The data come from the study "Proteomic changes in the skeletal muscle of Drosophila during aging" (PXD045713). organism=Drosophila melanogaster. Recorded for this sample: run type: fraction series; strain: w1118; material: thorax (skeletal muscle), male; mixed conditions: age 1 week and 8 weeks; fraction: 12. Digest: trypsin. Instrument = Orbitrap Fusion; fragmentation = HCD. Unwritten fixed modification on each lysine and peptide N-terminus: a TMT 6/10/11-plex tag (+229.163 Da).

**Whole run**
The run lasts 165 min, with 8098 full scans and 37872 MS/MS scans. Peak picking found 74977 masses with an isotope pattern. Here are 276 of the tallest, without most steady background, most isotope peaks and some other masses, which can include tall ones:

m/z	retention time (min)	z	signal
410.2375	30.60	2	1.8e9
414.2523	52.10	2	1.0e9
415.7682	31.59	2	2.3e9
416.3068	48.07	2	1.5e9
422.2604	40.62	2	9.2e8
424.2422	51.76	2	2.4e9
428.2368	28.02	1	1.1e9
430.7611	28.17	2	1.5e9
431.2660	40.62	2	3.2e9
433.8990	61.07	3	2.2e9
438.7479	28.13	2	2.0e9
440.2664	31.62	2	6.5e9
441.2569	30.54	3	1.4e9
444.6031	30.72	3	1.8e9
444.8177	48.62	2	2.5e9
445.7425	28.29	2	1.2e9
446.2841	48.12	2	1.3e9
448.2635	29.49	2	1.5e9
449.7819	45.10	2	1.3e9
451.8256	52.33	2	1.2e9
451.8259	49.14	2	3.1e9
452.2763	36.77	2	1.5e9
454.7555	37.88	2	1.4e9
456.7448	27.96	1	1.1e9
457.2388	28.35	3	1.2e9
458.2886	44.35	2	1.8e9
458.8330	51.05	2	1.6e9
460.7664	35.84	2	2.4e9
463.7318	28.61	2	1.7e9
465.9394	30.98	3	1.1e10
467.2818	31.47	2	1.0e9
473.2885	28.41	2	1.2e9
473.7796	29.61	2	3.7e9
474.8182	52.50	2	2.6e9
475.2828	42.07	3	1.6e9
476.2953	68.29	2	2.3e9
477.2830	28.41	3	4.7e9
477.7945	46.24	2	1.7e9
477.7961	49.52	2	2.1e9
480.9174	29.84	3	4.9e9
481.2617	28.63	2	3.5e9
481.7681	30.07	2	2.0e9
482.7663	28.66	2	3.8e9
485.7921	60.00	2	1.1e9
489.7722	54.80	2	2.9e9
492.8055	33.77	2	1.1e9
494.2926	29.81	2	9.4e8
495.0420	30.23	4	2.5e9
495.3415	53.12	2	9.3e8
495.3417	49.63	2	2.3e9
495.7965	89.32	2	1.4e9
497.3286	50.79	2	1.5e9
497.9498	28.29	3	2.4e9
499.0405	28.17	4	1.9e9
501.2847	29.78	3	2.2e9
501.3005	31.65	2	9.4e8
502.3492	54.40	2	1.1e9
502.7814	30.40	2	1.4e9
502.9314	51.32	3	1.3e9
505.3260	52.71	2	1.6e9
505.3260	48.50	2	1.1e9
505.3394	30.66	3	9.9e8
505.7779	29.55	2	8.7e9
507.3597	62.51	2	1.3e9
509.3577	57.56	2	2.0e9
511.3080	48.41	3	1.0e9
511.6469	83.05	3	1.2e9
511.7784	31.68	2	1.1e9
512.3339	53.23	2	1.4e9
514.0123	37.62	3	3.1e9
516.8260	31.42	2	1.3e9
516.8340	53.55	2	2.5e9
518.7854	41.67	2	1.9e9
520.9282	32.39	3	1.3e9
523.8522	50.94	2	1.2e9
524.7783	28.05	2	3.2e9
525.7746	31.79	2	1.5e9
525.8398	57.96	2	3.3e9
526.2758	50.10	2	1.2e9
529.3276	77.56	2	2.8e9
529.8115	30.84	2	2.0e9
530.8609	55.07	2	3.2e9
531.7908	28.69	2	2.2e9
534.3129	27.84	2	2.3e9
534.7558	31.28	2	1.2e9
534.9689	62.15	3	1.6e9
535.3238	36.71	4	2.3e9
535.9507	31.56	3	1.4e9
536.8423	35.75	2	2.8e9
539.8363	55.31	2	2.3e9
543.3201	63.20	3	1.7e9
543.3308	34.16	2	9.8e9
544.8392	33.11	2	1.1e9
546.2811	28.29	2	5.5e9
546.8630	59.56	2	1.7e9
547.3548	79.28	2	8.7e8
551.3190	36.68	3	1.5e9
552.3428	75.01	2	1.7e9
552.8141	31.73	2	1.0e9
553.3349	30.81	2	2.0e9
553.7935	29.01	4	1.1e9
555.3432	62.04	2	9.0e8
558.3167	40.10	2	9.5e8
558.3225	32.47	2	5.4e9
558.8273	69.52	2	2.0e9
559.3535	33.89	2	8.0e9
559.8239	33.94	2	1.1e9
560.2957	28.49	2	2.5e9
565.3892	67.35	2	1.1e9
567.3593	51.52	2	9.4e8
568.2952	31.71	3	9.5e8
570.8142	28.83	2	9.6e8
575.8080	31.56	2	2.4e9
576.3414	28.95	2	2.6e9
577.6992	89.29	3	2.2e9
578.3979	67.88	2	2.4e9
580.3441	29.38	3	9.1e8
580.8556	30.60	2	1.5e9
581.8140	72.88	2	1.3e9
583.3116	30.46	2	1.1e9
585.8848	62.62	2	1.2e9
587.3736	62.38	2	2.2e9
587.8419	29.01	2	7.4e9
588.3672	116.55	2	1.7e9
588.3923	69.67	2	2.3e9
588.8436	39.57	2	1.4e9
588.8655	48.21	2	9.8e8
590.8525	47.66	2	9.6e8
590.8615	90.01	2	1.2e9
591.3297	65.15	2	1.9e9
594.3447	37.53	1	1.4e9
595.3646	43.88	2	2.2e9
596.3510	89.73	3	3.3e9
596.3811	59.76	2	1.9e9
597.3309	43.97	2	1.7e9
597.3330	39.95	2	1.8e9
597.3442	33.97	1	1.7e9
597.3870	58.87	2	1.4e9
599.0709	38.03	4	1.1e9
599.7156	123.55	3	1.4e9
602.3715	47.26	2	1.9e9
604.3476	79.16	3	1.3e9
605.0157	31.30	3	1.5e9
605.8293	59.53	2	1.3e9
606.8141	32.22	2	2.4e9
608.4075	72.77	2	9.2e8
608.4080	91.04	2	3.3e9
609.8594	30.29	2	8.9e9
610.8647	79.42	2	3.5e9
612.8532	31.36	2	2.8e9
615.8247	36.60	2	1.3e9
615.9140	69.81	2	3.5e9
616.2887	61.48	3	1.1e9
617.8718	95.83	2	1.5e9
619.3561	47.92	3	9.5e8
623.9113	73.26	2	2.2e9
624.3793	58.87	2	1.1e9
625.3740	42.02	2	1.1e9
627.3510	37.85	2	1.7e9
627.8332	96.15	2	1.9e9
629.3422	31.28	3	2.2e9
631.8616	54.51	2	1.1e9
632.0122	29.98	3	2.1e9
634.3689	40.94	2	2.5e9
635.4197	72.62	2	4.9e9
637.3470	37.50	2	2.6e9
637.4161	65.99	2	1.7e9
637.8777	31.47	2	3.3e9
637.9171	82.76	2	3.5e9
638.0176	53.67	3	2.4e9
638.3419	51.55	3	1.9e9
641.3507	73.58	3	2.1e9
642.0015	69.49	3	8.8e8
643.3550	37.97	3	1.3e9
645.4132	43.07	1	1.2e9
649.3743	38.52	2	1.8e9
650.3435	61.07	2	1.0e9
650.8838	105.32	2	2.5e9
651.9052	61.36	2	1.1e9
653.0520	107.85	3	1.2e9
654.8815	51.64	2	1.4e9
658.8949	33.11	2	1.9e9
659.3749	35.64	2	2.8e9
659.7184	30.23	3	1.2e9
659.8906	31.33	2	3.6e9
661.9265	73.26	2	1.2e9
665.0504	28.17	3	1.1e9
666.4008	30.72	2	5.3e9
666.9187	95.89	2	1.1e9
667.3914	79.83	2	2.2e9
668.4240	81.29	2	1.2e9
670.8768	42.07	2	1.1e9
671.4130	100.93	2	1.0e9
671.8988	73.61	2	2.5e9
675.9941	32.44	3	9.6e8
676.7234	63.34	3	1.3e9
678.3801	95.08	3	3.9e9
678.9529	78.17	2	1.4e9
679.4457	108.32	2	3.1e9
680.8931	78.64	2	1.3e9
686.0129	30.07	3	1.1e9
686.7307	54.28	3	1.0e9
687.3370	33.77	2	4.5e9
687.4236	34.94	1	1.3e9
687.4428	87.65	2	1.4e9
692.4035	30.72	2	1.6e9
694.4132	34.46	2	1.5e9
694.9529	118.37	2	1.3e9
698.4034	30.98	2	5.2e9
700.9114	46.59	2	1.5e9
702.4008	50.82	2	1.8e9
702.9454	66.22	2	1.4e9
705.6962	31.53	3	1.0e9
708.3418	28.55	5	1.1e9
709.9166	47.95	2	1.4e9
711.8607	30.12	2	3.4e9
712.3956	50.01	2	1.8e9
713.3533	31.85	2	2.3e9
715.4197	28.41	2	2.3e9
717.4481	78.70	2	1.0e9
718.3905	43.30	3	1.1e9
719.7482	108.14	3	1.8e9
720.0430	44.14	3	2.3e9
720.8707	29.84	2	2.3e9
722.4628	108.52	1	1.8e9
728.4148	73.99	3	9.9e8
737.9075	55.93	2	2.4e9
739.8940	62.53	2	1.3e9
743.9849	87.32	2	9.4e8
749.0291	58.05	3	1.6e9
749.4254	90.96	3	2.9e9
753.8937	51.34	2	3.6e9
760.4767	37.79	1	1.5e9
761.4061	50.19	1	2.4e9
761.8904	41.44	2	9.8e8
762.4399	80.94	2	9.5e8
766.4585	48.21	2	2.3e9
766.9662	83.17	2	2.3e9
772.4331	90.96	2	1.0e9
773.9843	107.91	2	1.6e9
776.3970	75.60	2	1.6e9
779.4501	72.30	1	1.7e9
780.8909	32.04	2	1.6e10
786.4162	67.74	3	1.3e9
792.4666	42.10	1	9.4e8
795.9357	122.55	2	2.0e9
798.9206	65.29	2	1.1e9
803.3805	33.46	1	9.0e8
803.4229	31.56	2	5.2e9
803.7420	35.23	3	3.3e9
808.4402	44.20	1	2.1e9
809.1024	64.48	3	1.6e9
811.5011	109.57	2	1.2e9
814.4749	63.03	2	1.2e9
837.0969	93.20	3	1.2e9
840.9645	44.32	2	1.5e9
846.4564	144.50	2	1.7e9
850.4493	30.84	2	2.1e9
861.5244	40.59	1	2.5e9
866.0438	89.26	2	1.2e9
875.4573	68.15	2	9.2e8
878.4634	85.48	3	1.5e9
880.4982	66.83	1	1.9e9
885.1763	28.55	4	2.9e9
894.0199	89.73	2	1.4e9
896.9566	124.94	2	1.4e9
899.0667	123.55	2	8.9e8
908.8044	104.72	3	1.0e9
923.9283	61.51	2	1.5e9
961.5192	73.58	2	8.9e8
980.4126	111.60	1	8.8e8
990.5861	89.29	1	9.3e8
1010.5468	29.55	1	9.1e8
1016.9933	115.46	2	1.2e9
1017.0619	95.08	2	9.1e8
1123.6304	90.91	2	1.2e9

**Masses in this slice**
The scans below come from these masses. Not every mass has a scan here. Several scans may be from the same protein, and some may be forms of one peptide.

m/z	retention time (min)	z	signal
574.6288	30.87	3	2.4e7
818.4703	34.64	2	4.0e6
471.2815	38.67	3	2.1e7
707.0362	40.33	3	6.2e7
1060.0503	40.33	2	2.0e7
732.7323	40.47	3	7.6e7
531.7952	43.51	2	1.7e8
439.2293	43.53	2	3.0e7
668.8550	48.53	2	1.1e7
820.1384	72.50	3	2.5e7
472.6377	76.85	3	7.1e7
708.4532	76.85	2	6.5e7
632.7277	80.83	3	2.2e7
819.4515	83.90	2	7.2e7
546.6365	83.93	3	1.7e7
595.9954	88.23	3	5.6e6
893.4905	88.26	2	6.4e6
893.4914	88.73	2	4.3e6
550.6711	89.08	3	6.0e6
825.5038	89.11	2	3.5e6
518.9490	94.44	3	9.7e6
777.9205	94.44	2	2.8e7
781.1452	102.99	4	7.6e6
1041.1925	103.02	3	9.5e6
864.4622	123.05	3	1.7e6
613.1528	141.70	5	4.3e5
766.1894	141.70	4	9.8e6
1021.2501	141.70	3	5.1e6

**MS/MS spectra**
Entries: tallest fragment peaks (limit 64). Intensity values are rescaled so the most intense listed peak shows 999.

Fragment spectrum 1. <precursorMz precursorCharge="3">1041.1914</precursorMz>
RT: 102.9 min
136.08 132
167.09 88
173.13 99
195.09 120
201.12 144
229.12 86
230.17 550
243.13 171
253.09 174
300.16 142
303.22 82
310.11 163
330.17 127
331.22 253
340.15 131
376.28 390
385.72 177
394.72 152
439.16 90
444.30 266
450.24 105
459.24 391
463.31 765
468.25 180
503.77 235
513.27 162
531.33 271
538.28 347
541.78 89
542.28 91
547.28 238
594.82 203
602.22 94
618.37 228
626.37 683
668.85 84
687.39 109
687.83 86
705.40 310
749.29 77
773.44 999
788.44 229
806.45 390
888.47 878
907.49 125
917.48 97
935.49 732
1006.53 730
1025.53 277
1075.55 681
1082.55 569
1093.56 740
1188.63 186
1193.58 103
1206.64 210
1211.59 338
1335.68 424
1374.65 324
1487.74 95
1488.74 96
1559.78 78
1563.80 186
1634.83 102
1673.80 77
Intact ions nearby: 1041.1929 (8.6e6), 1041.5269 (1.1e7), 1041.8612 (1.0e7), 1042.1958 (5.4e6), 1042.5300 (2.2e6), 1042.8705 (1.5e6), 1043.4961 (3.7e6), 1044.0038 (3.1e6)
ID: TLSSSTEASLEIDALYEGHDFYSK (prob. 0.99)
Source protein: Heat shock protein 68 (Hsp68, O97125)
Ions assigned:
773.44: y(4)
888.47: y(5)
463.31: y(2)
1093.56: b(9)
935.49: b(7)
1006.53: b(8)
626.37: y(3)
1075.55: b(9)-H2O
1082.55: y(7)
230.17: whole tag
1335.68: b(11)
806.45: b(6)
376.28: y(1)
1211.59: y(8)
1374.65: y(9)
705.40: b(5)
1025.53: y(6)
531.33: b(3)
444.30: b(2)
331.22: b(1)
788.44: b(6)-H2O
618.37: b(4)
1206.64: b(10)
1188.63: b(10)-H2O
1563.80: b(13)
253.09: int. HD
243.13: int. LE
310.11: int. GHD
513.27: y(6)²⁺
201.12: int. LS
300.16: int. IDA
136.08: immonium Y
330.17: int. SLE
907.49: a(7)
195.09: int. GH
687.39: b(5)-H2O
1193.58: y(8)-H2O
1634.83: b(14)
173.13: int. LS-CO
917.48: b(7)-H2O
1488.74: y(10) M+1
1487.74: y(10)
542.28: y(7)²⁺ M+1
439.16: int. EGHD
541.78: y(7)²⁺
167.09: int. GH-CO
229.12: int. ID
687.83: y(9)²⁺
303.22: a(1)
1673.80: y(12)

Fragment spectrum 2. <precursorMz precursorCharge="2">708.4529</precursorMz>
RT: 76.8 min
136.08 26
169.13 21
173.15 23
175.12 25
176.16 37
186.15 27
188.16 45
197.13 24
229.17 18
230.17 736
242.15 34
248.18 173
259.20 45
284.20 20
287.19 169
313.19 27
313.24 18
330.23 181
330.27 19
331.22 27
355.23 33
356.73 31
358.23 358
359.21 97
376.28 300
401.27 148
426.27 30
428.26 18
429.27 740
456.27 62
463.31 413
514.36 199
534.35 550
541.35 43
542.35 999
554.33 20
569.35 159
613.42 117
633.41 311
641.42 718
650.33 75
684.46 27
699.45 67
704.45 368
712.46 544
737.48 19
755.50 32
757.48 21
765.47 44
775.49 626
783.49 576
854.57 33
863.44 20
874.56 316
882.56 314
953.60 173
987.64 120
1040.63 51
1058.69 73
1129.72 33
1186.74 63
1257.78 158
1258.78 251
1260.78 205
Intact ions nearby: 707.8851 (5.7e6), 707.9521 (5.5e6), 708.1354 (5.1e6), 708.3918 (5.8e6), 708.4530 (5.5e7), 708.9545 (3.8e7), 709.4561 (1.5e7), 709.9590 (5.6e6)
ID: GAALVAAVASK (prob. 0.99)
Source protein: Phosphotransferase (Hex-C, Q9GTU5)
Ions assigned:
542.35: b(4)
429.27: b(3)
230.17: whole tag
641.42: b(5)
775.49: y(6)
783.49: b(7)
534.35: y(3)
712.46: b(6)
463.31: y(2)
704.45: y(5)
358.23: b(2)
874.56: y(7)
882.56: b(8)
633.41: y(4)
376.28: y(1)
514.36: a(4)
330.23: a(2)
953.60: b(9)
287.19: b(1)
401.27: a(3)
987.64: y(8)
613.42: a(5)
1058.69: y(9)
699.45: precursor-H2O²⁺
1040.63: b(10)
259.20: a(1)
242.15: int. VAA
854.57: a(8)
1129.72: y(10)
355.23: int. AALV
755.50: a(7)
313.19: int. AAVA
684.46: a(6)
757.48: y(6)-H2O
284.20: int. ALV

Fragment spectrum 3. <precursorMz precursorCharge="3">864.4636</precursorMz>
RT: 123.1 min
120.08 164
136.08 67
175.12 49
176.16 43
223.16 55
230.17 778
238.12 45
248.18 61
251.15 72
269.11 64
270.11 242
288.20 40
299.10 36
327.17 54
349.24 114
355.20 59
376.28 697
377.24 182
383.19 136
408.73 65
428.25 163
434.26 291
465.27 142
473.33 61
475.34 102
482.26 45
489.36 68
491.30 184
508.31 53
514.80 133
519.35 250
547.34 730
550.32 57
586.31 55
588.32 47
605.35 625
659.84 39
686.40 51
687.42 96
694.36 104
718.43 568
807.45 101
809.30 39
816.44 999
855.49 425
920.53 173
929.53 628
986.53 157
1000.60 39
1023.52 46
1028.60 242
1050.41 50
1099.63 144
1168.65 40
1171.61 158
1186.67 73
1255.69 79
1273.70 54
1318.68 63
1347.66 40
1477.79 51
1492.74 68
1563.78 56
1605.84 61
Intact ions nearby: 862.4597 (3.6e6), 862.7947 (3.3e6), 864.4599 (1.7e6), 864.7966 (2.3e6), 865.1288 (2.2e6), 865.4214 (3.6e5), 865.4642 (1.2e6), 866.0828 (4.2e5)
ID: FGLPGDLVASSFGQMHLNDK (prob. 0.99)
Source protein: pantothenate kinase (fbl, Q9NHN2)
Ions assigned:
816.44: b(6)
230.17: whole tag
547.34: b(3)
376.28: y(1)
929.53: b(7)
605.35: y(3)
718.43: y(4)
855.49: y(5)
434.26: b(2)
519.35: a(3)
1028.60: b(8)
270.11: int. PGD
491.30: y(2)
377.24: b(1)
120.08: immonium F
428.25: y(5)²⁺
1171.61: y(8)
986.53: y(6)
1099.63: b(9)
383.19: int. LPGD
349.24: a(1)
1255.69: b(11)-H2O
1186.67: b(10)
251.15: int. HL
1492.74: y(11)
269.11: int. MH
1318.68: y(9)
1605.84: b(14)
1563.78: y(12)
223.16: int. HL-CO
586.31: y(8)²⁺
1273.70: b(11)
1477.79: b(13)
588.32: y(3)-NH3
482.26: int. PGDLV
1168.65: b(10)-H2O
659.84: y(9)²⁺
1000.60: a(8)

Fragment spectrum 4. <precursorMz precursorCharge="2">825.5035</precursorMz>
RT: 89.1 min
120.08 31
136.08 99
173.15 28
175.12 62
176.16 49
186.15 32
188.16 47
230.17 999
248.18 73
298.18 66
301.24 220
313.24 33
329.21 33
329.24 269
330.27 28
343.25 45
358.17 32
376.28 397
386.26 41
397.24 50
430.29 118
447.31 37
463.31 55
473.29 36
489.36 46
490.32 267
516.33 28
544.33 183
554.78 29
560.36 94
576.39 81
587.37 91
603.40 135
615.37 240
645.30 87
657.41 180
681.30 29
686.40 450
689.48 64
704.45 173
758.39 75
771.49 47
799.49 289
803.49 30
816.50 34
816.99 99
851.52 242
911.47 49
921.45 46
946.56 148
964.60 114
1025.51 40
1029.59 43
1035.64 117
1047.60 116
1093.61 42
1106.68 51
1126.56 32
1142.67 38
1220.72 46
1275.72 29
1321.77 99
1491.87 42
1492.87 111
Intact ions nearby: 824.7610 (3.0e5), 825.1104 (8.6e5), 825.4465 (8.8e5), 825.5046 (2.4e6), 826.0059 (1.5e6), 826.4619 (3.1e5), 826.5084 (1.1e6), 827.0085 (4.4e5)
ID: VTNAAIFTINK (prob. 0.99)
Source protein: DNA-directed RNA polymerase II subunit RPB11 (Polr2J, Q9VJE4)
Ions assigned:
230.17: whole tag
686.40: b(5)
376.28: y(1)
799.49: b(6)
329.24: b(1)
490.32: y(2)
851.52: y(5)
615.37: b(4)
301.24: a(1)
544.33: b(3)
704.45: y(4)
946.56: b(7)
603.40: y(3)
430.29: b(2)
1035.64: y(7)
1047.60: b(8)
964.60: y(6)
1321.77: y(10)
816.99: precursor-NH3²⁺
587.37: a(4)
1106.68: y(8)
771.49: a(6)
1220.72: y(9)
1029.59: b(8)-H2O
1142.67: b(9)-H2O
473.29: y(2)-NH3
816.50: precursor-H2O²⁺
358.17: int. TNAA
120.08: immonium F
516.33: a(3)

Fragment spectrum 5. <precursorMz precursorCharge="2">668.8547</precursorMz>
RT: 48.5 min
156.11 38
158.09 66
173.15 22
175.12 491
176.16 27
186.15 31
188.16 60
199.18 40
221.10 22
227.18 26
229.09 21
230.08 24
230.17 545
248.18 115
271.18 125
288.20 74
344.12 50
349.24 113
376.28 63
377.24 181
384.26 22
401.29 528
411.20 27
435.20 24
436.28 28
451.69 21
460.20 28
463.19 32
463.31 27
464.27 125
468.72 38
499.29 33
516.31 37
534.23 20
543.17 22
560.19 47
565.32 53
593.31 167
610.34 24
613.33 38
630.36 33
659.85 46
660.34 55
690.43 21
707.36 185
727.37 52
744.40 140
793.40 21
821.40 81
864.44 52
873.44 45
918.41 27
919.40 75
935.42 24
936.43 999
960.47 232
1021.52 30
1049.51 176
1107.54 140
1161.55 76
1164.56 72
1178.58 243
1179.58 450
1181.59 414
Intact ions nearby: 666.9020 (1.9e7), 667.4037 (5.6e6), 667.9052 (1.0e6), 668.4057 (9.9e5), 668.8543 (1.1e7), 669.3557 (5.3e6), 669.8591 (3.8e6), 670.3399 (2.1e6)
ID: FSENNDIIR (prob. 0.99)
Source protein: Tyrosine-protein phosphatase 69D (Ptp69D, P16620)
Ions assigned:
936.43: b(6)
230.17: whole tag
401.29: y(3)
175.12: y(1)
960.47: y(8)
707.36: b(4)
377.24: b(1)
1049.51: b(7)
593.31: b(3)
744.40: y(6)
464.27: b(2)
271.18: y(2)-NH3
349.24: a(1)
821.40: b(5)
919.40: b(6)-NH3
288.20: y(2)
158.09: y(1)-NH3
660.34: precursor-NH3²⁺
565.32: a(3)
727.37: y(6)-NH3
344.12: int. NND
659.85: precursor-H2O²⁺
873.44: y(7)
199.18: int. II-CO
613.33: y(5)-NH3
516.31: y(4)
499.29: y(4)-NH3
630.36: y(5)
1021.52: a(7)
436.28: a(2)
918.41: b(6)-H2O
227.18: int. II
230.08: int. ND
384.26: y(3)-NH3
229.09: int. NN
793.40: a(5)

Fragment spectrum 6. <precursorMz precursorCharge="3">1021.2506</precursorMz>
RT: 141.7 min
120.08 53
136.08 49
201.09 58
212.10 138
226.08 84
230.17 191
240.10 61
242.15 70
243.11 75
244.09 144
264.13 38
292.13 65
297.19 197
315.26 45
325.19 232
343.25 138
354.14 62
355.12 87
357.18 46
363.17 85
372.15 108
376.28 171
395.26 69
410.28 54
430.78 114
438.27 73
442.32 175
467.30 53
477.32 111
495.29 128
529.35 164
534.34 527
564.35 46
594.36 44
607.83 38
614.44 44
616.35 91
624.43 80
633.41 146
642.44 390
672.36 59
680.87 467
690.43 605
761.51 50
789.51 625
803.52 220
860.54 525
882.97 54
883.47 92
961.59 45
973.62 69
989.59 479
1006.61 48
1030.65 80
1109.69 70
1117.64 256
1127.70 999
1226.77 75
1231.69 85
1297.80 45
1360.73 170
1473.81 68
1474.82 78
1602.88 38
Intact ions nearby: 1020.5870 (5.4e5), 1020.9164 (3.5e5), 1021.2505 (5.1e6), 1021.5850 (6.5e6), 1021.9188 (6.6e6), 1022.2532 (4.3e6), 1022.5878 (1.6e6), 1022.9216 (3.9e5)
ID: IVSLFAEQNELQYAVPGGLIGVGTK (prob. 0.99)
Source protein: Eukaryotic translation initiation factor 2 subunit 3 (eIF2gamma, Q24208)
Ions assigned:
1127.70: y(10)
789.51: b(5)
690.43: y(5)
534.34: y(3)
860.54: b(6)
989.59: b(7)
642.44: b(4)
1117.64: b(8)
325.19: int. AVPG
803.52: y(6)
230.17: whole tag
442.32: b(2)
376.28: y(1)
1360.73: b(10)
529.35: b(3)
633.41: y(4)
244.09: int. NE
212.10: int. PGG
343.25: b(1)
495.29: int. PGGLIG
477.32: y(2)
372.15: int. EQN
363.17: int. QYA
1231.69: b(9)
226.08: int. NE-H2O
1030.65: y(9)
624.43: b(4)-H2O
1474.82: b(11) M+1
243.11: int. QN
1226.77: y(11)
438.27: int. PGGLI
1109.69: y(10)-H2O
242.15: int. LQ
973.62: y(8)
1473.81: b(11)
292.13: int. QY
354.14: int. EQN-H2O
201.09: int. AE
120.08: immonium F
761.51: a(5)
136.08: immonium Y
564.35: y(10)²⁺
357.18: int. NEL
1297.80: y(12)
961.59: a(7)
315.26: a(1)
614.44: a(4)
264.13: int. QY-CO

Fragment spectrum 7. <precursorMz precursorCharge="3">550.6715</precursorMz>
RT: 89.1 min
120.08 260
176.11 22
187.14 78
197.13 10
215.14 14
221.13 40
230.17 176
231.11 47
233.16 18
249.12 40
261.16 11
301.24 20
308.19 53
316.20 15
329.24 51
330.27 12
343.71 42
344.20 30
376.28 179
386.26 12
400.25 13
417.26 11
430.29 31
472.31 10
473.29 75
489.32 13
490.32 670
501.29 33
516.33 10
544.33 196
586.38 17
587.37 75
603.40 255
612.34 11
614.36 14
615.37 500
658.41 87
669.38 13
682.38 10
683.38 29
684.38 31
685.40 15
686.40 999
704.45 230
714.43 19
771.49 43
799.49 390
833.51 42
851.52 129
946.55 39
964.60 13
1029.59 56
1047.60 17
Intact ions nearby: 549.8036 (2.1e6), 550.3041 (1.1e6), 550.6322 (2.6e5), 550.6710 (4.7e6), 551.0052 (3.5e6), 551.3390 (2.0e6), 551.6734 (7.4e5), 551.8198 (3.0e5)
The same neutral mass as scan 4, at another charge and at about the same time. Shared peaks include scan 4's b(7), b(8), y(1), y(2), y(3), y(4), y(5) and y(6).
ID: VTNAAIFTINK (prob. 0.99)
Source protein: DNA-directed RNA polymerase II subunit RPB11 (Polr2J, Q9VJE4)
Ions assigned:
686.40: b(5)
490.32: y(2)
615.37: b(4)
799.49: b(6)
120.08: immonium F
603.40: y(3)
704.45: y(4)
544.33: b(3)
376.28: y(1)
230.17: whole tag
851.52: y(5)
658.41: a(5)
187.14: int. TI-CO
473.29: y(2)-NH3
587.37: a(4)
1029.59: b(8)-H2O
329.24: b(1)
231.11: int. FT-H2O
771.49: a(6)
833.51: y(5)-H2O
249.12: int. FT
221.13: int. FT-CO
946.55: b(7)
430.29: b(2)
301.24: a(1)
233.16: int. IF-CO
1047.60: b(8)
586.38: y(3)-NH3
215.14: int. TI
669.38: b(5)-NH3
964.60: y(6)
417.26: y(5)-H2O²⁺
261.16: int. IF
197.13: int. TI-H2O
472.31: y(2)-H2O
516.33: a(3)

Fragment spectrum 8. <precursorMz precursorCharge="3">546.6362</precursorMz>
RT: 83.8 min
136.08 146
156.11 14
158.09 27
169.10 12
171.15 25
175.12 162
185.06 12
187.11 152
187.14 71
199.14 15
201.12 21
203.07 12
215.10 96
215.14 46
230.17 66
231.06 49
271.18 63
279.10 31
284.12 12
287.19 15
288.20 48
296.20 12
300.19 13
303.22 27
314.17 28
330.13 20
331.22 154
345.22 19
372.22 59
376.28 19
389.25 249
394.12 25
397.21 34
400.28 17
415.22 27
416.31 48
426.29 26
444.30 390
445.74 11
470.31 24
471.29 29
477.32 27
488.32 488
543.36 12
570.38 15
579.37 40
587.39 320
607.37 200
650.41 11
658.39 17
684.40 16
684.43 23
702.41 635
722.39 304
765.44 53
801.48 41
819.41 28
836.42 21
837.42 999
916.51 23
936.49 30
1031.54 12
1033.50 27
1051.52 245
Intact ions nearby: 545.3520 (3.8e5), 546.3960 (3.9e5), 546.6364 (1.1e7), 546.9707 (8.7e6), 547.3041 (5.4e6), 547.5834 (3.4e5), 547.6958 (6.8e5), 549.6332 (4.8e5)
ID: TLYDDVDVVTIR (prob. 0.99)
Source protein: Probable isocitrate dehydrogenase [NAD] subunit alpha, mitochondrial (Idh3a, Q9VWH4)
Ions assigned:
837.42: b(5)
702.41: y(6)
488.32: y(4)
444.30: b(2)
587.39: y(5)
722.39: b(4)
389.25: y(3)
1051.52: b(7)
607.37: b(3)
175.12: y(1)
331.22: b(1)
187.11: int. DV-CO
136.08: immonium Y
215.10: int. DV
187.14: int. TI-CO
230.17: whole tag
271.18: y(2)-NH3
372.22: y(3)-NH3
231.06: int. DD
416.31: a(2)
288.20: y(2)
215.14: int. TI
801.48: y(7)
579.37: a(3)
279.10: int. YD
936.49: b(6)
471.29: y(4)-NH3
314.17: int. VDV
819.41: b(5)-H2O
415.22: int. DVVT
158.09: y(1)-NH3
1033.50: b(7)-H2O
303.22: a(1)
426.29: b(2)-H2O
171.15: int. VV-CO
394.12: int. YDD
470.31: y(4)-H2O
916.51: y(8)
201.12: int. VT
330.13: int. DDV
684.40: y(6)-H2O
199.14: int. VV
300.19: int. VVT
1031.54: y(9)
203.07: int. DD-CO

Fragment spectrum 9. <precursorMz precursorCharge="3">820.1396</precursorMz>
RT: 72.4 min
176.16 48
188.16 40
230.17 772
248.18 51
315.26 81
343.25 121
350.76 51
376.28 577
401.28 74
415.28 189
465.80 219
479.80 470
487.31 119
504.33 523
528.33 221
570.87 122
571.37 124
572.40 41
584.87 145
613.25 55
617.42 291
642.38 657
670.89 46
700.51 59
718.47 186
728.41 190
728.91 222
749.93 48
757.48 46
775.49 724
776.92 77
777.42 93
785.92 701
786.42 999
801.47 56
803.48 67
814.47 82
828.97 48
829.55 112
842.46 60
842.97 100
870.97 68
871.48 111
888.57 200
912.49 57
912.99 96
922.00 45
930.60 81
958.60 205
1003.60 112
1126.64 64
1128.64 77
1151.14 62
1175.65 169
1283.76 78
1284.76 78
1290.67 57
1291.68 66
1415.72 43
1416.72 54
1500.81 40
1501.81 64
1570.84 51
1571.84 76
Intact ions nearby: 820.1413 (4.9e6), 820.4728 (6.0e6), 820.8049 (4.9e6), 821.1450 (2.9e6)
ID: IKEEPLDGDDIGTLQK (prob. 0.99)
Source protein: H/ACA ribonucleoprotein complex subunit 4 (Nop60B, O44081)
Ions assigned:
786.42: b(10)²⁺ M+1
230.17: whole tag
775.49: y(5)
785.92: b(10)²⁺
642.38: b(7)²⁺
376.28: y(1)
504.33: y(2)
479.80: b(4)²⁺
617.42: y(3)
728.91: b(9)²⁺ M+1
528.33: b(5)²⁺
958.60: b(4)
888.57: y(6)
728.41: b(9)²⁺
415.28: b(3)²⁺
718.47: y(4)
1175.65: y(9)
584.87: b(6)²⁺
343.25: b(1)
487.31: y(2)-NH3
829.55: b(3)
1003.60: y(7)
871.48: b(12)²⁺ M+1
842.97: b(11)²⁺ M+1
912.99: b(13)-H2O²⁺ M+1
777.42: b(10)-H2O²⁺ M+1
814.47: precursor-NH3³⁺
315.26: a(1)
930.60: a(4)
1284.76: b(7) M+1
1283.76: b(7)
776.92: b(10)-H2O²⁺
1571.84: b(10) M+1
870.97: b(12)²⁺
1291.68: y(10) M+1
1501.81: y(12) M+1
842.46: b(11)²⁺
700.51: b(2)
1290.67: y(10)
912.49: b(13)-H2O²⁺
613.25: int. PLDGDD
350.76: b(2)²⁺
1570.84: b(10)
757.48: y(5)-H2O
670.89: b(8)²⁺
1500.81: y(12)

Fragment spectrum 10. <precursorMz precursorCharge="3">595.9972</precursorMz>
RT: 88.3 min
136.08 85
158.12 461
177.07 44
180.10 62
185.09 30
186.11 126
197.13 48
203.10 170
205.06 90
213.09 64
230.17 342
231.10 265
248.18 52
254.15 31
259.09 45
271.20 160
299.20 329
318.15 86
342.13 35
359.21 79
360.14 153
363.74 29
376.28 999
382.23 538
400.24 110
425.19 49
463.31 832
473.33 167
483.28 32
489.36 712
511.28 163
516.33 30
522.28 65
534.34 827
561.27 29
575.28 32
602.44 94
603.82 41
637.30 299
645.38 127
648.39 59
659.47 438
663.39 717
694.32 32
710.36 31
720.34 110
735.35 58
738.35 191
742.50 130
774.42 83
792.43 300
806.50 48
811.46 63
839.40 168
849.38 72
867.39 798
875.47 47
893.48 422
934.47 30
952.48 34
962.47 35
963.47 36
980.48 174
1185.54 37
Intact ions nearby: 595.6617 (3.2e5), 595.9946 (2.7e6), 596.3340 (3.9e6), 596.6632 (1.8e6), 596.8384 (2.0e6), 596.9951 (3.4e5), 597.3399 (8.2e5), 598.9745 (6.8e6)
ID: EYDTEIM[Oxidation]GLLK (prob. 0.99)
Source protein: Succinate dehydrogenase assembly factor 2-A, mitochondrial (CG14757, Q4V5I9)
Ions assigned:
376.28: y(1)
867.39: b(5)
489.36: y(2)
659.47: y(4)
230.17: whole tag
637.30: b(3)
738.35: b(4)
980.48: b(6)
839.40: a(5)
742.50: y(5)-CH4SO
720.34: b(4)-H2O
602.44: y(3)
318.15: int. IM[Oxidation]G
136.08: immonium Y
359.21: b(1)
849.38: b(5)-H2O
522.28: b(2)
806.50: y(5)
963.47: b(6)-H2O M+1
962.47: b(6)-H2O
952.48: a(6)
710.36: a(4)

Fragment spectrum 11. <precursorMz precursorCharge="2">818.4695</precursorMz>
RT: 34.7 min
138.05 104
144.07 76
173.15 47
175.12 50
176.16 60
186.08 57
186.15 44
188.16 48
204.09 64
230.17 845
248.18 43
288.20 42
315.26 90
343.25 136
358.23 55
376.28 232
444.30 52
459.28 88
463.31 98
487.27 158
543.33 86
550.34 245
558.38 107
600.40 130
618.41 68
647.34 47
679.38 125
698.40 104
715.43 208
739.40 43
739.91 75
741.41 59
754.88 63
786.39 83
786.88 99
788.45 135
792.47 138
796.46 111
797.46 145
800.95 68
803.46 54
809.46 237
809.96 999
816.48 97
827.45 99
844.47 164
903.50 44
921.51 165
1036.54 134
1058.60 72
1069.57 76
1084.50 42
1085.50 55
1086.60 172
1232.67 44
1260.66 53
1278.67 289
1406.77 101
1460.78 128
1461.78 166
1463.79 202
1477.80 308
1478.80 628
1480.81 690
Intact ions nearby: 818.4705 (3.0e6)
ID: ITRDEIESSK (prob. 0.99)
Source protein: Alphabet, isoform E (alph, Q961C5)
Ions assigned:
809.96: precursor-NH3²⁺
230.17: whole tag
550.34: y(3)
809.46: precursor-H2O²⁺
376.28: y(1)
715.43: b(4)
1086.60: b(7)
921.51: y(6)
844.47: b(5)
792.47: y(5)
343.25: b(1)
1036.54: y(7)
600.40: b(3)
679.38: y(4)
698.40: b(4)-NH3
827.45: b(5)-NH3
463.31: y(2)
816.48: a(5)
315.26: a(1)
1069.57: b(7)-NH3
1058.60: a(7)
1260.66: b(9)
444.30: b(2)
647.34: y(9)²⁺
1232.67: a(9)
903.50: y(6)-H2O

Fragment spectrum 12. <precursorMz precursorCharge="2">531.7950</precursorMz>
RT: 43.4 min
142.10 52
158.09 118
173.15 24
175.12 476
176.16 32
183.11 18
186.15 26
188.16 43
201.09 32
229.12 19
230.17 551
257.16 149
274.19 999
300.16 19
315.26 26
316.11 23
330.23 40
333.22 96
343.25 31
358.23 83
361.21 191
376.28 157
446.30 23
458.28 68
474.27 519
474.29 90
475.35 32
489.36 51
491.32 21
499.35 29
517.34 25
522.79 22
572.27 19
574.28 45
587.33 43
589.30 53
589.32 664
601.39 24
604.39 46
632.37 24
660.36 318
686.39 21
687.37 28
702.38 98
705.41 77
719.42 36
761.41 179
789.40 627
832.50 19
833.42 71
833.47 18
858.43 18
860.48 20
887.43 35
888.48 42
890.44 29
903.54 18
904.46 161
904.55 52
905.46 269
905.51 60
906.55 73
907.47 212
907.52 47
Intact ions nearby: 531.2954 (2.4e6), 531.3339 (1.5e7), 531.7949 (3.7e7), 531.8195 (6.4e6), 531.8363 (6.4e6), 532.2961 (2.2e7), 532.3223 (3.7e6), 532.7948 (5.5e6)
ID: MLDAEVR (prob. 0.99)
Source protein: Phosphotransferase (Hex-C, Q9GTU5)
Ions assigned:
274.19: y(2)
589.32: b(3)
789.40: b(5)
230.17: whole tag
474.27: y(4)
175.12: y(1)
660.36: b(4)
361.21: b(1)
761.41: a(5)
257.16: y(2)-NH3
158.09: y(1)-NH3
702.38: y(6)
333.22: a(1)
474.29: b(2)
589.30: y(5)
888.48: b(6)
201.09: int. AE
632.37: a(4)
316.11: int. DAE
446.30: a(2)
522.79: precursor-H2O²⁺
860.48: a(6)
572.27: y(5)-NH3
229.12: int. LD
300.16: int. LDA

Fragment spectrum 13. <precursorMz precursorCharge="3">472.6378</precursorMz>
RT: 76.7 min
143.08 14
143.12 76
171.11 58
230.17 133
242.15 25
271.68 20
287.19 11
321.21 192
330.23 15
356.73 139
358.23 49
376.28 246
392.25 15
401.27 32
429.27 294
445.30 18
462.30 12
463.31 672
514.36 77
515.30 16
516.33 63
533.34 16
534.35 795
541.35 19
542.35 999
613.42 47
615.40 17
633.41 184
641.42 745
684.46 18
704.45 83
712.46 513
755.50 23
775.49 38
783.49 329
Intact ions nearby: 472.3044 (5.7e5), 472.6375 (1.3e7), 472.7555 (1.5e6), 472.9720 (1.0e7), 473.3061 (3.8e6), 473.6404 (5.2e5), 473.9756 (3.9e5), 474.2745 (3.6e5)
The same neutral mass as scan 2, in a different charge state and at about the same time. The peaks in common include that scan's b(6), b(7), y(1), y(2), y(3), y(4), y(5) and y(6).
ID: GAALVAAVASK (prob. 0.99)
Source protein: Phosphotransferase (Hex-C, Q9GTU5)
Ions assigned:
542.35: b(4)
534.35: y(3)
641.42: b(5)
463.31: y(2)
712.46: b(6)
783.49: b(7)
429.27: b(3)
376.28: y(1)
633.41: y(4)
230.17: whole tag
704.45: y(5)
514.36: a(4)
143.12: int. VA-CO
516.33: y(3)-H2O
171.11: int. VA
358.23: b(2)
613.42: a(5)
775.49: y(6)
401.27: a(3)
242.15: int. VAA
755.50: a(7)
684.46: a(6)
445.30: y(2)-H2O
615.40: y(4)-H2O
330.23: a(2)
143.08: int. AA
287.19: b(1)

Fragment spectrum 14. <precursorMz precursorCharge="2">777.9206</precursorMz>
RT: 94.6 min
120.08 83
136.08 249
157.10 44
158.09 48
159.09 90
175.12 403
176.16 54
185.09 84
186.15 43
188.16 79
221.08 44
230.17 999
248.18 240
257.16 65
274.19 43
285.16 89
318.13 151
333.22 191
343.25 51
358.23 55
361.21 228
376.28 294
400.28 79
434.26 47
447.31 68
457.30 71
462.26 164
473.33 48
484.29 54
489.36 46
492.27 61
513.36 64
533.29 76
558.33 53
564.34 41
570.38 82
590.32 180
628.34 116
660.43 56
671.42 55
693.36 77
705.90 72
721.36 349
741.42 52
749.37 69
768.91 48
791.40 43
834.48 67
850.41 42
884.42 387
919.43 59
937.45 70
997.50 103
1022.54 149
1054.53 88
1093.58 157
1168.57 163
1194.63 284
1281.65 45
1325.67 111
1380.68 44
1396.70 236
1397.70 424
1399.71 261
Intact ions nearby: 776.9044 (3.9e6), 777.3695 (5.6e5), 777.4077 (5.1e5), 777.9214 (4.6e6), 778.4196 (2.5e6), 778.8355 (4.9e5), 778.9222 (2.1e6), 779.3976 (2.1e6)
ID: MTAGMYLGNLVR (prob. 0.99)
Source protein: Phosphotransferase (Hex-C, Q9GTU5)
Ions assigned:
230.17: whole tag
175.12: y(1)
884.42: b(6)
721.36: b(5)
1194.63: y(11)
136.08: immonium Y
361.21: b(1)
333.22: a(1)
590.32: b(4)
462.26: b(2)
1168.57: b(9)
1093.58: y(10)
1022.54: y(9)
997.50: b(7)
285.16: int. LGN
1054.53: b(8)
693.36: a(5)
533.29: b(3)
834.48: y(7)
257.16: y(2)-NH3
671.42: y(6)
484.29: y(4)-NH3
558.33: y(5)
158.09: y(1)-NH3
768.91: precursor-H2O²⁺
434.26: a(2)
1281.65: b(10)
274.19: y(2)

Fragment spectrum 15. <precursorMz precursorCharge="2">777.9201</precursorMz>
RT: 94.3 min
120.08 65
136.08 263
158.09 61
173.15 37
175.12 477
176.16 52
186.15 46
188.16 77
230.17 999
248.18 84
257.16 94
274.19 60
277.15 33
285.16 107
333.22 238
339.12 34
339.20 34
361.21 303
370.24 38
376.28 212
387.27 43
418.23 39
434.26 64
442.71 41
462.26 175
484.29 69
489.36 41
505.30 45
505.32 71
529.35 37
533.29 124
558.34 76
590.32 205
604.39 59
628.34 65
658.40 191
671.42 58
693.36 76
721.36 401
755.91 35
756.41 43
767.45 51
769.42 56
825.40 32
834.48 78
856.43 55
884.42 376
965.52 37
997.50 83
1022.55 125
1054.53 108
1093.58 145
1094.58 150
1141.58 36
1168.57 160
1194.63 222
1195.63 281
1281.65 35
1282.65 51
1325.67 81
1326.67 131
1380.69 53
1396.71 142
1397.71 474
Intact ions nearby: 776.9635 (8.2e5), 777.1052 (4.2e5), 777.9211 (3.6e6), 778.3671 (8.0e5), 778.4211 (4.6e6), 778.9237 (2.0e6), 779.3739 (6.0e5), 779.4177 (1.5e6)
The same precursor as scan 14 and at about the same time. Recurring here: that scan's y(1), y(2), y(5), y(6), y(7), y(9), y(10) and y(11).
ID: MTAGMYLGNLVR (prob. 0.99)
Source protein: Phosphotransferase (Hex-C, Q9GTU5)
Ions assigned:
230.17: whole tag
175.12: y(1)
721.36: b(5)
884.42: b(6)
361.21: b(1)
1195.63: y(11) M+1
136.08: immonium Y
333.22: a(1)
1194.63: y(11)
590.32: b(4)
462.26: b(2)
1168.57: b(9)
1094.58: y(10) M+1
1093.58: y(10)
1022.55: y(9)
533.29: b(3)
1054.53: b(8)
285.16: int. LGN
257.16: y(2)-NH3
997.50: b(7)
834.48: y(7)
558.34: y(5)
693.36: a(5)
484.29: y(4)-NH3
434.26: a(2)
158.09: y(1)-NH3
274.19: y(2)
671.42: y(6)
856.43: a(6)
1282.65: b(10) M+1
505.30: a(3)
387.27: y(3)
370.24: y(3)-NH3
965.52: y(8)
1281.65: b(10)
277.15: int. YL

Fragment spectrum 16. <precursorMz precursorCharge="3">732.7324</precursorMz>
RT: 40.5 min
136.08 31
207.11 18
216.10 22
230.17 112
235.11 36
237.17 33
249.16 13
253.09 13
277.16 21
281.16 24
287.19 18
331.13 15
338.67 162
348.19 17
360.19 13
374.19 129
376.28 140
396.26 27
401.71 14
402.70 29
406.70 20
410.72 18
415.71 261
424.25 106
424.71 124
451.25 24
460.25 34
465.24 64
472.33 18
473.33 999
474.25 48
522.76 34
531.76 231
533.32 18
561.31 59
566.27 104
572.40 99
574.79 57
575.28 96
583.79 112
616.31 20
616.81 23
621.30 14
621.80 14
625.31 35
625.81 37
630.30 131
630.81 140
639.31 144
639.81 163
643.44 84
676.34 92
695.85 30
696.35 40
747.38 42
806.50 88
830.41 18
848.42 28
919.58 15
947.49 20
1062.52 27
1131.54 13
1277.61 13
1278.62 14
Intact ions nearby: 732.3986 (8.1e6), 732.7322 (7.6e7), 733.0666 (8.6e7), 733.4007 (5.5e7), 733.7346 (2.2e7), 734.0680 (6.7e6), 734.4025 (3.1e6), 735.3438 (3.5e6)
ID: GHHDATVDSQIYAVPK (prob. 0.99)
Source protein: Phosphotransferase (Hex-C, Q9GTU5)
Ions assigned:
473.33: y(2)
415.71: b(6)-H2O²⁺
531.76: b(8)²⁺
639.81: b(10)²⁺ M+1
338.67: b(4)²⁺
639.31: b(10)²⁺
376.28: y(1)
630.81: b(10)-H2O²⁺ M+1
630.30: b(10)-H2O²⁺
374.19: b(5)²⁺
424.71: b(6)²⁺
230.17: whole tag
424.25: b(2)
566.27: b(9)-H2O²⁺
572.40: y(3)
575.28: b(9)²⁺
676.34: b(4)
806.50: y(5)
643.44: y(4)
465.24: b(7)-H2O²⁺
561.31: b(3)
474.25: b(7)²⁺
747.38: b(5)
696.35: b(11)²⁺ M+1
235.11: int. YA
522.76: b(8)-H2O²⁺
237.17: y(2)²⁺
136.08: immonium Y
695.85: b(11)²⁺
848.42: b(6)
396.26: a(2)
1062.52: b(8)
281.16: b(3)²⁺
216.10: int. SQ
277.16: int. IY
947.49: b(7)
533.32: a(3)
830.41: b(6)-H2O
287.19: b(1)
207.11: int. YA-CO
348.19: int. IYA
919.58: y(6)
331.13: int. DSQ
1278.62: b(10) M+1
249.16: int. IY-CO
1131.54: b(9)-H2O
1277.61: b(10)
253.09: int. HD

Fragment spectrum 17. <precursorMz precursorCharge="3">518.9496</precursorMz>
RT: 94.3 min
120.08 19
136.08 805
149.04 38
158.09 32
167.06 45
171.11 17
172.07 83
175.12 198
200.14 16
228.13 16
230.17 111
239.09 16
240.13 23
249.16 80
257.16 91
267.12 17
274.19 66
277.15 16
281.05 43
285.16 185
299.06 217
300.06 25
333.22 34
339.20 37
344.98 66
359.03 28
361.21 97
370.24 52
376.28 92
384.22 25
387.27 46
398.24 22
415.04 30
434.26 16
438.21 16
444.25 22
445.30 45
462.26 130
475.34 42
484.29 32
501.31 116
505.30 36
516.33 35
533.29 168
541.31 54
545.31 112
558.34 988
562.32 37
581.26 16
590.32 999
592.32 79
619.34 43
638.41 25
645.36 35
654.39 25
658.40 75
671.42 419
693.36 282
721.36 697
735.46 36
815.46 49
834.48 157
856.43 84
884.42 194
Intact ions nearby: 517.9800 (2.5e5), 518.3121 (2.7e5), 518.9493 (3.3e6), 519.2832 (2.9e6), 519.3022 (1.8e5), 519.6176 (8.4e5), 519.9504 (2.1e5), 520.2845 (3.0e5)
The same neutral mass as scan 14, in a different charge state and at about the same time. Recurring here: scan 14's b(4), b(5), b(6), y(1), y(2), y(5), y(6) and y(7).
ID: MTAGMYLGNLVR (prob. 0.99)
Source protein: Phosphotransferase (Hex-C, Q9GTU5)
Ions assigned:
590.32: b(4)
558.34: y(5)
136.08: immonium Y
721.36: b(5)
671.42: y(6)
693.36: a(5)
175.12: y(1)
884.42: b(6)
285.16: int. LGN
533.29: b(3)
834.48: y(7)
462.26: b(2)
501.31: y(4)
230.17: whole tag
361.21: b(1)
257.16: y(2)-NH3
856.43: a(6)
172.07: int. GN
249.16: int. YL-CO
274.19: y(2)
541.31: y(5)-NH3
370.24: y(3)-NH3
387.27: y(3)
562.32: a(4)
505.30: a(3)
333.22: a(1)
484.29: y(4)-NH3
158.09: y(1)-NH3
654.39: y(6)-NH3
384.22: int. GNLV
444.25: b(2)-H2O
398.24: int. LGNL
171.11: int. LG
434.26: a(2)
200.14: int. NL-CO
228.13: int. NL
277.15: int. YL

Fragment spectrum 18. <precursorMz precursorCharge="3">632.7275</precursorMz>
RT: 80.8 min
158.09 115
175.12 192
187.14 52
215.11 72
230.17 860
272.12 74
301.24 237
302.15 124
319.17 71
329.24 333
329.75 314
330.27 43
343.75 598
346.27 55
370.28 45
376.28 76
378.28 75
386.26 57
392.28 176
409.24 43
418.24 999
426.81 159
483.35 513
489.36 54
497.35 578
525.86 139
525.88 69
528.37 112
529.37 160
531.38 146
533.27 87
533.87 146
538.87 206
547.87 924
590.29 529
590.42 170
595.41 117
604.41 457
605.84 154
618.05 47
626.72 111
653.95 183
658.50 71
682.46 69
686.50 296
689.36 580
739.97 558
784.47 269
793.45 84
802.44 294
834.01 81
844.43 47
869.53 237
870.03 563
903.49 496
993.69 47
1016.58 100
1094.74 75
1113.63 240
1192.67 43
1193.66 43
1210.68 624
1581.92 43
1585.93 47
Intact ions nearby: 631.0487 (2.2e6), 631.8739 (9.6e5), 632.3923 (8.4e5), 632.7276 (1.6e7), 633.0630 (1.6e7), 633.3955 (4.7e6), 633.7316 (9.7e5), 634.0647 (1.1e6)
ID: VKPPLTIVGDVSGR (prob. 0.99)
Source protein: GH23275p (Dmel\CG2246, Q9VA53)
Ions assigned:
418.24: y(4)
547.87: b(6)²⁺
230.17: whole tag
1210.68: y(12)
343.75: b(2)²⁺
689.36: y(7)
497.35: b(5)²⁺
739.97: b(10)²⁺
590.29: y(6)
903.49: y(9)
604.41: b(7)²⁺
329.24: b(1)
686.50: b(2)
802.44: y(8)
784.47: y(13)²⁺
1113.63: y(11)
301.24: a(1)
538.87: b(6)-H2O²⁺
175.12: y(1)
653.95: b(8)²⁺
392.28: b(3)²⁺
605.84: y(12)²⁺
302.15: y(3)-NH3
595.41: b(7)-H2O²⁺
158.09: y(1)-NH3
626.72: precursor-H2O³⁺
1016.58: y(10)
533.27: y(5)
1094.74: b(6)
272.12: int. VGD
215.11: y(2)-NH3
658.50: a(2)
319.17: y(3)
682.46: b(9)²⁺
993.69: b(5)
409.24: int. PPLT
1193.66: y(12)-NH3
1192.67: y(12)-H2O

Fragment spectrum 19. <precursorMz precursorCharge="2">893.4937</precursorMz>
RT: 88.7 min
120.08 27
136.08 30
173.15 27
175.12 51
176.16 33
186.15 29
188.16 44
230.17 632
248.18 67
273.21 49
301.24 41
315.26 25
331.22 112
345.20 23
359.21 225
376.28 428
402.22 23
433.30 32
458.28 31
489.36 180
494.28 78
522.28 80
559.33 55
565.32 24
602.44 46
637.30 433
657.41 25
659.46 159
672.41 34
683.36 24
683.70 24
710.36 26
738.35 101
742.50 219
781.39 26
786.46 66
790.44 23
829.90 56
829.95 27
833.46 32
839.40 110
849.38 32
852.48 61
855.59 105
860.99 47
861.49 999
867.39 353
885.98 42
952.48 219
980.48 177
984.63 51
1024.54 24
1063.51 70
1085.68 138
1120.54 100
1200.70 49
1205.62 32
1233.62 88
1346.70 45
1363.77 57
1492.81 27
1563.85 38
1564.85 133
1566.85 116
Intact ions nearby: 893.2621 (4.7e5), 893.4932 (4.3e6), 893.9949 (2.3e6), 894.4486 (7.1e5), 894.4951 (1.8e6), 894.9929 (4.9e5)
Same neutral mass as scan 10, in a different charge state and at about the same time. The peaks in common include scan 10's b(3), b(4), b(5), b(6), y(1), y(2), y(3) and y(4).
ID: EYDTEIM[Oxidation]GLLK (prob. 0.90)
Source protein: Succinate dehydrogenase assembly factor 2-A, mitochondrial (CG14757, Q4V5I9)
Ions assigned:
861.49: precursor-CH4SO²⁺
230.17: whole tag
637.30: b(3)
376.28: y(1)
867.39: b(5)
359.21: b(1)
742.50: y(5)-CH4SO
952.48: a(6)
489.36: y(2)
980.48: b(6)
659.46: y(4)
1085.68: y(8)-CH4SO
331.22: a(1)
839.40: a(5)
855.59: y(6)-CH4SO
738.35: b(4)
1120.54: b(8)-CH4SO
1233.62: b(9)-CH4SO
522.28: b(2)
494.28: a(2)
1063.51: b(7)-CH4SO
1363.77: y(10)-CH4SO
984.63: y(7)-CH4SO
1200.70: y(9)-CH4SO
602.44: y(3)
1346.70: b(10)-CH4SO
849.38: b(5)-H2O
136.08: immonium Y
710.36: a(4)

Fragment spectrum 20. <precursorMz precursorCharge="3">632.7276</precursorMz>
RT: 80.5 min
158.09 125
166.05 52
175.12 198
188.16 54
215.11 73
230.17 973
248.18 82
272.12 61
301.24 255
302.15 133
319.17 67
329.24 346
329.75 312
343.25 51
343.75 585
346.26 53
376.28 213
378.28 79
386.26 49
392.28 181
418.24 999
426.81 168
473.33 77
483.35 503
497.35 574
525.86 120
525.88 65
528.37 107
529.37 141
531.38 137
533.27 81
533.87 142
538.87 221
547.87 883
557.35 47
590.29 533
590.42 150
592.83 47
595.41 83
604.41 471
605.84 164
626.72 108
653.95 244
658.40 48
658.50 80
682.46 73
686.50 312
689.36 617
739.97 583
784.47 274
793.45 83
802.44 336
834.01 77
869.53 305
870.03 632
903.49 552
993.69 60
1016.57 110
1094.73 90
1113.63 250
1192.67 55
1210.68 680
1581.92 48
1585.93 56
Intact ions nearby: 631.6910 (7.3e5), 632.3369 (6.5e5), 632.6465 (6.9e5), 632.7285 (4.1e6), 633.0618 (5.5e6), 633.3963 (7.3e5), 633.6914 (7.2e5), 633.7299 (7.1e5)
The same precursor as scan 18 and at about the same time. Recurring here: that scan's y(7), y(8), y(9), y(10), y(11), y(12), y(12)²⁺ and y(13)²⁺.
ID: VKPPLTIVGDVSGR (prob. 0.99)
Source protein: GH23275p (Dmel\CG2246, Q9VA53)
Ions assigned:
418.24: y(4)
230.17: whole tag
547.87: b(6)²⁺
1210.68: y(12)
689.36: y(7)
343.75: b(2)²⁺
739.97: b(10)²⁺
497.35: b(5)²⁺
903.49: y(9)
590.29: y(6)
604.41: b(7)²⁺
329.24: b(1)
802.44: y(8)
686.50: b(2)
784.47: y(13)²⁺
301.24: a(1)
1113.63: y(11)
653.95: b(8)²⁺
538.87: b(6)-H2O²⁺
175.12: y(1)
392.28: b(3)²⁺
605.84: y(12)²⁺
302.15: y(3)-NH3
158.09: y(1)-NH3
1016.57: y(10)
626.72: precursor-H2O³⁺
1094.73: b(6)
595.41: b(7)-H2O²⁺
533.27: y(5)
658.50: a(2)
682.46: b(9)²⁺
215.11: y(2)-NH3
319.17: y(3)
272.12: int. VGD
993.69: b(5)
1192.67: y(12)-H2O

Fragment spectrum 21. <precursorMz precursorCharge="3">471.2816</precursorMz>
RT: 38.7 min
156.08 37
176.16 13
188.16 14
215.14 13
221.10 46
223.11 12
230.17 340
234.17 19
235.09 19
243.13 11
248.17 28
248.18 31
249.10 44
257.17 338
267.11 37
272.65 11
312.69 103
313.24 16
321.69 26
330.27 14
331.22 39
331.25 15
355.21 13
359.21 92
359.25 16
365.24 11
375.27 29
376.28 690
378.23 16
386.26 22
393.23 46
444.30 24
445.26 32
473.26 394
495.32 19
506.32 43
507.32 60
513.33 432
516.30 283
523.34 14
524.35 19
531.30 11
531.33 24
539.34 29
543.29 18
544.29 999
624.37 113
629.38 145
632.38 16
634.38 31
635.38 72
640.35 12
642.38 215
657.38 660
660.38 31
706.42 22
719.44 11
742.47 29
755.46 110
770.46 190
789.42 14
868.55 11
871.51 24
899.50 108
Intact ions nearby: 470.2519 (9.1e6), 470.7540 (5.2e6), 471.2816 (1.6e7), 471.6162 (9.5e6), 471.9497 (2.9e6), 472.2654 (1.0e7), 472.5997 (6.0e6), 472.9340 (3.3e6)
ID: ENALLEHK (prob. 0.99)
Source protein: RalA-binding protein 1 (Rlip, Q9VDG2)
Ions assigned:
544.29: b(3)
376.28: y(1)
657.38: b(4)
513.33: y(2)
473.26: b(2)
230.17: whole tag
257.17: y(2)²⁺
516.30: a(3)
642.38: y(3)
770.46: b(5)
629.38: a(4)
624.37: y(3)-H2O
755.46: y(4)
899.50: b(6)
312.69: y(3)-H2O²⁺
359.21: b(1)
249.10: int. EH-H2O
331.22: a(1)
267.11: int. EH
445.26: a(2)
742.47: a(5)
321.69: y(3)²⁺
871.51: a(6)
706.42: precursor²⁺
495.32: y(2)-H2O
378.23: y(4)²⁺
359.25: y(1)-NH3
215.14: int. LE-CO
640.35: b(4)-NH3
868.55: y(5)
243.13: int. LE

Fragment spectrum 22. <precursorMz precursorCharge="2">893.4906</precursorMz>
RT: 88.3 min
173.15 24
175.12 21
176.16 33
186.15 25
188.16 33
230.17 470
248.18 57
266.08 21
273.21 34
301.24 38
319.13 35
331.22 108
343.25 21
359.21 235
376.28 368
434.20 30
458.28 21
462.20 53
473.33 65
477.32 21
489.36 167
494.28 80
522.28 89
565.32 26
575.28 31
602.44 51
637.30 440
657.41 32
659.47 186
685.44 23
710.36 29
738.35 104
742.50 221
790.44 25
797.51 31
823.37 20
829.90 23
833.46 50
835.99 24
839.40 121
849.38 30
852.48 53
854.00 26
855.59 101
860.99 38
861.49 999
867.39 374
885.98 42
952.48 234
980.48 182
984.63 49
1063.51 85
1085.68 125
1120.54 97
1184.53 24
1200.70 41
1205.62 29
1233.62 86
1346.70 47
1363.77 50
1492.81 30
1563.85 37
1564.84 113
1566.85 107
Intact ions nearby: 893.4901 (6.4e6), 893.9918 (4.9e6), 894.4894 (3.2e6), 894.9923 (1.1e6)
The same neutral mass as scan 10, at another charge and at about the same time. The peaks in common include that scan's b(3), b(4), b(5), b(6), y(1), y(2), y(3) and y(4).
ID: EYDTEIM[Oxidation]GLLK (prob. 0.99)
Source protein: Succinate dehydrogenase assembly factor 2-A, mitochondrial (CG14757, Q4V5I9)
Ions assigned:
861.49: precursor-CH4SO²⁺
230.17: whole tag
637.30: b(3)
867.39: b(5)
376.28: y(1)
359.21: b(1)
952.48: a(6)
742.50: y(5)-CH4SO
659.47: y(4)
980.48: b(6)
489.36: y(2)
1085.68: y(8)-CH4SO
839.40: a(5)
331.22: a(1)
738.35: b(4)
855.59: y(6)-CH4SO
1120.54: b(8)-CH4SO
522.28: b(2)
1233.62: b(9)-CH4SO
1063.51: b(7)-CH4SO
494.28: a(2)
602.44: y(3)
1363.77: y(10)-CH4SO
984.63: y(7)-CH4SO
1346.70: b(10)-CH4SO
1200.70: y(9)-CH4SO
849.38: b(5)-H2O
710.36: a(4)
1184.53: b(8)

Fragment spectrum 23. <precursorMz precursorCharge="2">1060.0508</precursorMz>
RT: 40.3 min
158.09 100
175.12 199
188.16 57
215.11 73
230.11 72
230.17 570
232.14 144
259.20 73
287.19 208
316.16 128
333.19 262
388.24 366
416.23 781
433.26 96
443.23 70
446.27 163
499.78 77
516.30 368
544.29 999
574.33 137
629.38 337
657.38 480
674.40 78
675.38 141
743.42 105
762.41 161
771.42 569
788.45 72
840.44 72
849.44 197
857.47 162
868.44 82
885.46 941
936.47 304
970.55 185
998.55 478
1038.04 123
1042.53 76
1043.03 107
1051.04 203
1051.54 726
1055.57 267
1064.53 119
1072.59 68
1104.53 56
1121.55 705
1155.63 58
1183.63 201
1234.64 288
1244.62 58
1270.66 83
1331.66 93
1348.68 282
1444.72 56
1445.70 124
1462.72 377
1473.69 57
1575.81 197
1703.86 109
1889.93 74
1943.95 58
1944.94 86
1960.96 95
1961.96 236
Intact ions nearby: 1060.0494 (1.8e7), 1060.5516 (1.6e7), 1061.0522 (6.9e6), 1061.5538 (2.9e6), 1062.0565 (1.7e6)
ID: GEQLNNLGQSSSTQITGR (prob. 0.99)
Source protein: NF-kappa-B inhibitor cactus (cact, Q03017)
Ions assigned:
544.29: b(3)
885.46: b(6)
416.23: b(2)
1051.54: precursor-NH3²⁺
1121.55: y(11)
230.17: whole tag
771.42: b(5)
657.38: b(4)
998.55: b(7)
1462.72: y(14)
516.30: a(3)
388.24: a(2)
629.38: a(4)
936.47: y(9)
1234.64: y(12)
1348.68: y(13)
1055.57: b(8)
333.19: y(3)
287.19: b(1)
1051.04: precursor-H2O²⁺
1183.63: b(9)
175.12: y(1)
849.44: y(8)
1575.81: y(15)
970.55: a(7)
446.27: y(4)
857.47: a(6)
762.41: y(7)
232.14: y(2)
675.38: y(6)
574.33: y(5)
316.16: y(3)-NH3
1445.70: y(14)-NH3
1064.53: y(10)
1703.86: y(16)
743.42: a(5)
158.09: y(1)-NH3
1331.66: y(13)-NH3
1270.66: b(10)
868.44: b(6)-NH3
259.20: a(1)
215.11: y(2)-NH3
230.11: int. TQ
1155.63: a(9)
1444.72: b(12)
1104.53: y(11)-NH3

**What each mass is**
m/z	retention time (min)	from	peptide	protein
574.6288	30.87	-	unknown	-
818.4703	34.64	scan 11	ITRDEIESSK	alph
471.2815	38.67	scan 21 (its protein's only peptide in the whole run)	ENALLEHK	Rlip (rests on one peptide)
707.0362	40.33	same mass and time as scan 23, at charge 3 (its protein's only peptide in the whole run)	GEQLNNLGQSSSTQITGR	cact (rests on one peptide)
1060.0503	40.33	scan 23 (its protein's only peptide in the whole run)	GEQLNNLGQSSSTQITGR	cact (rests on one peptide)
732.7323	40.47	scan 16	GHHDATVDSQIYAVPK	Hex-C
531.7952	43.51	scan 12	MLDAEVR	Hex-C
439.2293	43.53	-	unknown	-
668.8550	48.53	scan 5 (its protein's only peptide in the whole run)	FSENNDIIR	Ptp69D (rests on one peptide)
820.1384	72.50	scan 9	IKEEPLDGDDIGTLQK	Nop60B
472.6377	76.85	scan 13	GAALVAAVASK	Hex-C
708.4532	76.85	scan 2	GAALVAAVASK	Hex-C
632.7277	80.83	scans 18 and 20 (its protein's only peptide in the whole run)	VKPPLTIVGDVSGR	GH23275p (Q9VA53) (rests on one peptide)
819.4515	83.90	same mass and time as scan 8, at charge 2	TLYDDVDVVTIR	Idh3a
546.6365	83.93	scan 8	TLYDDVDVVTIR	Idh3a
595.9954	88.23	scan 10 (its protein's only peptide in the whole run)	EYDTEIM[Oxidation]GLLK	CG14757 (rests on one peptide)
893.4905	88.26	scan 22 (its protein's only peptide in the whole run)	EYDTEIM[Oxidation]GLLK	CG14757 (rests on one peptide)
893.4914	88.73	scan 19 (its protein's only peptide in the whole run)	EYDTEIM[Oxidation]GLLK	CG14757 (rests on one peptide)
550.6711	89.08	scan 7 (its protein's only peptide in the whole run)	VTNAAIFTINK	Polr2J (rests on one peptide)
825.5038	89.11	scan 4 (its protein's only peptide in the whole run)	VTNAAIFTINK	Polr2J (rests on one peptide)
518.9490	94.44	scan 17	MTAGMYLGNLVR	Hex-C
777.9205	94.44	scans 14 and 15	MTAGMYLGNLVR	Hex-C
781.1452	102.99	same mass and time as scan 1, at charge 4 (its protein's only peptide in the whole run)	TLSSSTEASLEIDALYEGHDFYSK	Hsp68 (rests on one peptide)
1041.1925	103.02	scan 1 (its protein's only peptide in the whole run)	TLSSSTEASLEIDALYEGHDFYSK	Hsp68 (rests on one peptide)
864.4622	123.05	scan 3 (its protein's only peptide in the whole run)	FGLPGDLVASSFGQMHLNDK	fbl (rests on one peptide)
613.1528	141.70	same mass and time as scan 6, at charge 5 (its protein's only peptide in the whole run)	IVSLFAEQNELQYAVPGGLIGVGTK	eIF2gamma (rests on one peptide)
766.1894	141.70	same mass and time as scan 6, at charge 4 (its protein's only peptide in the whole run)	IVSLFAEQNELQYAVPGGLIGVGTK	eIF2gamma (rests on one peptide)
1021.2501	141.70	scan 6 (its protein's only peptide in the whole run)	IVSLFAEQNELQYAVPGGLIGVGTK	eIF2gamma (rests on one peptide)

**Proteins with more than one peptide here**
- Scans 2, 12, 13, 14, 15, 16 and 17: 4 peptides of Phosphotransferase (Hex-C, Q9GTU5). These scans cover residues 1-7, 83-98, 282-293 and 442-452 of its 454 residues.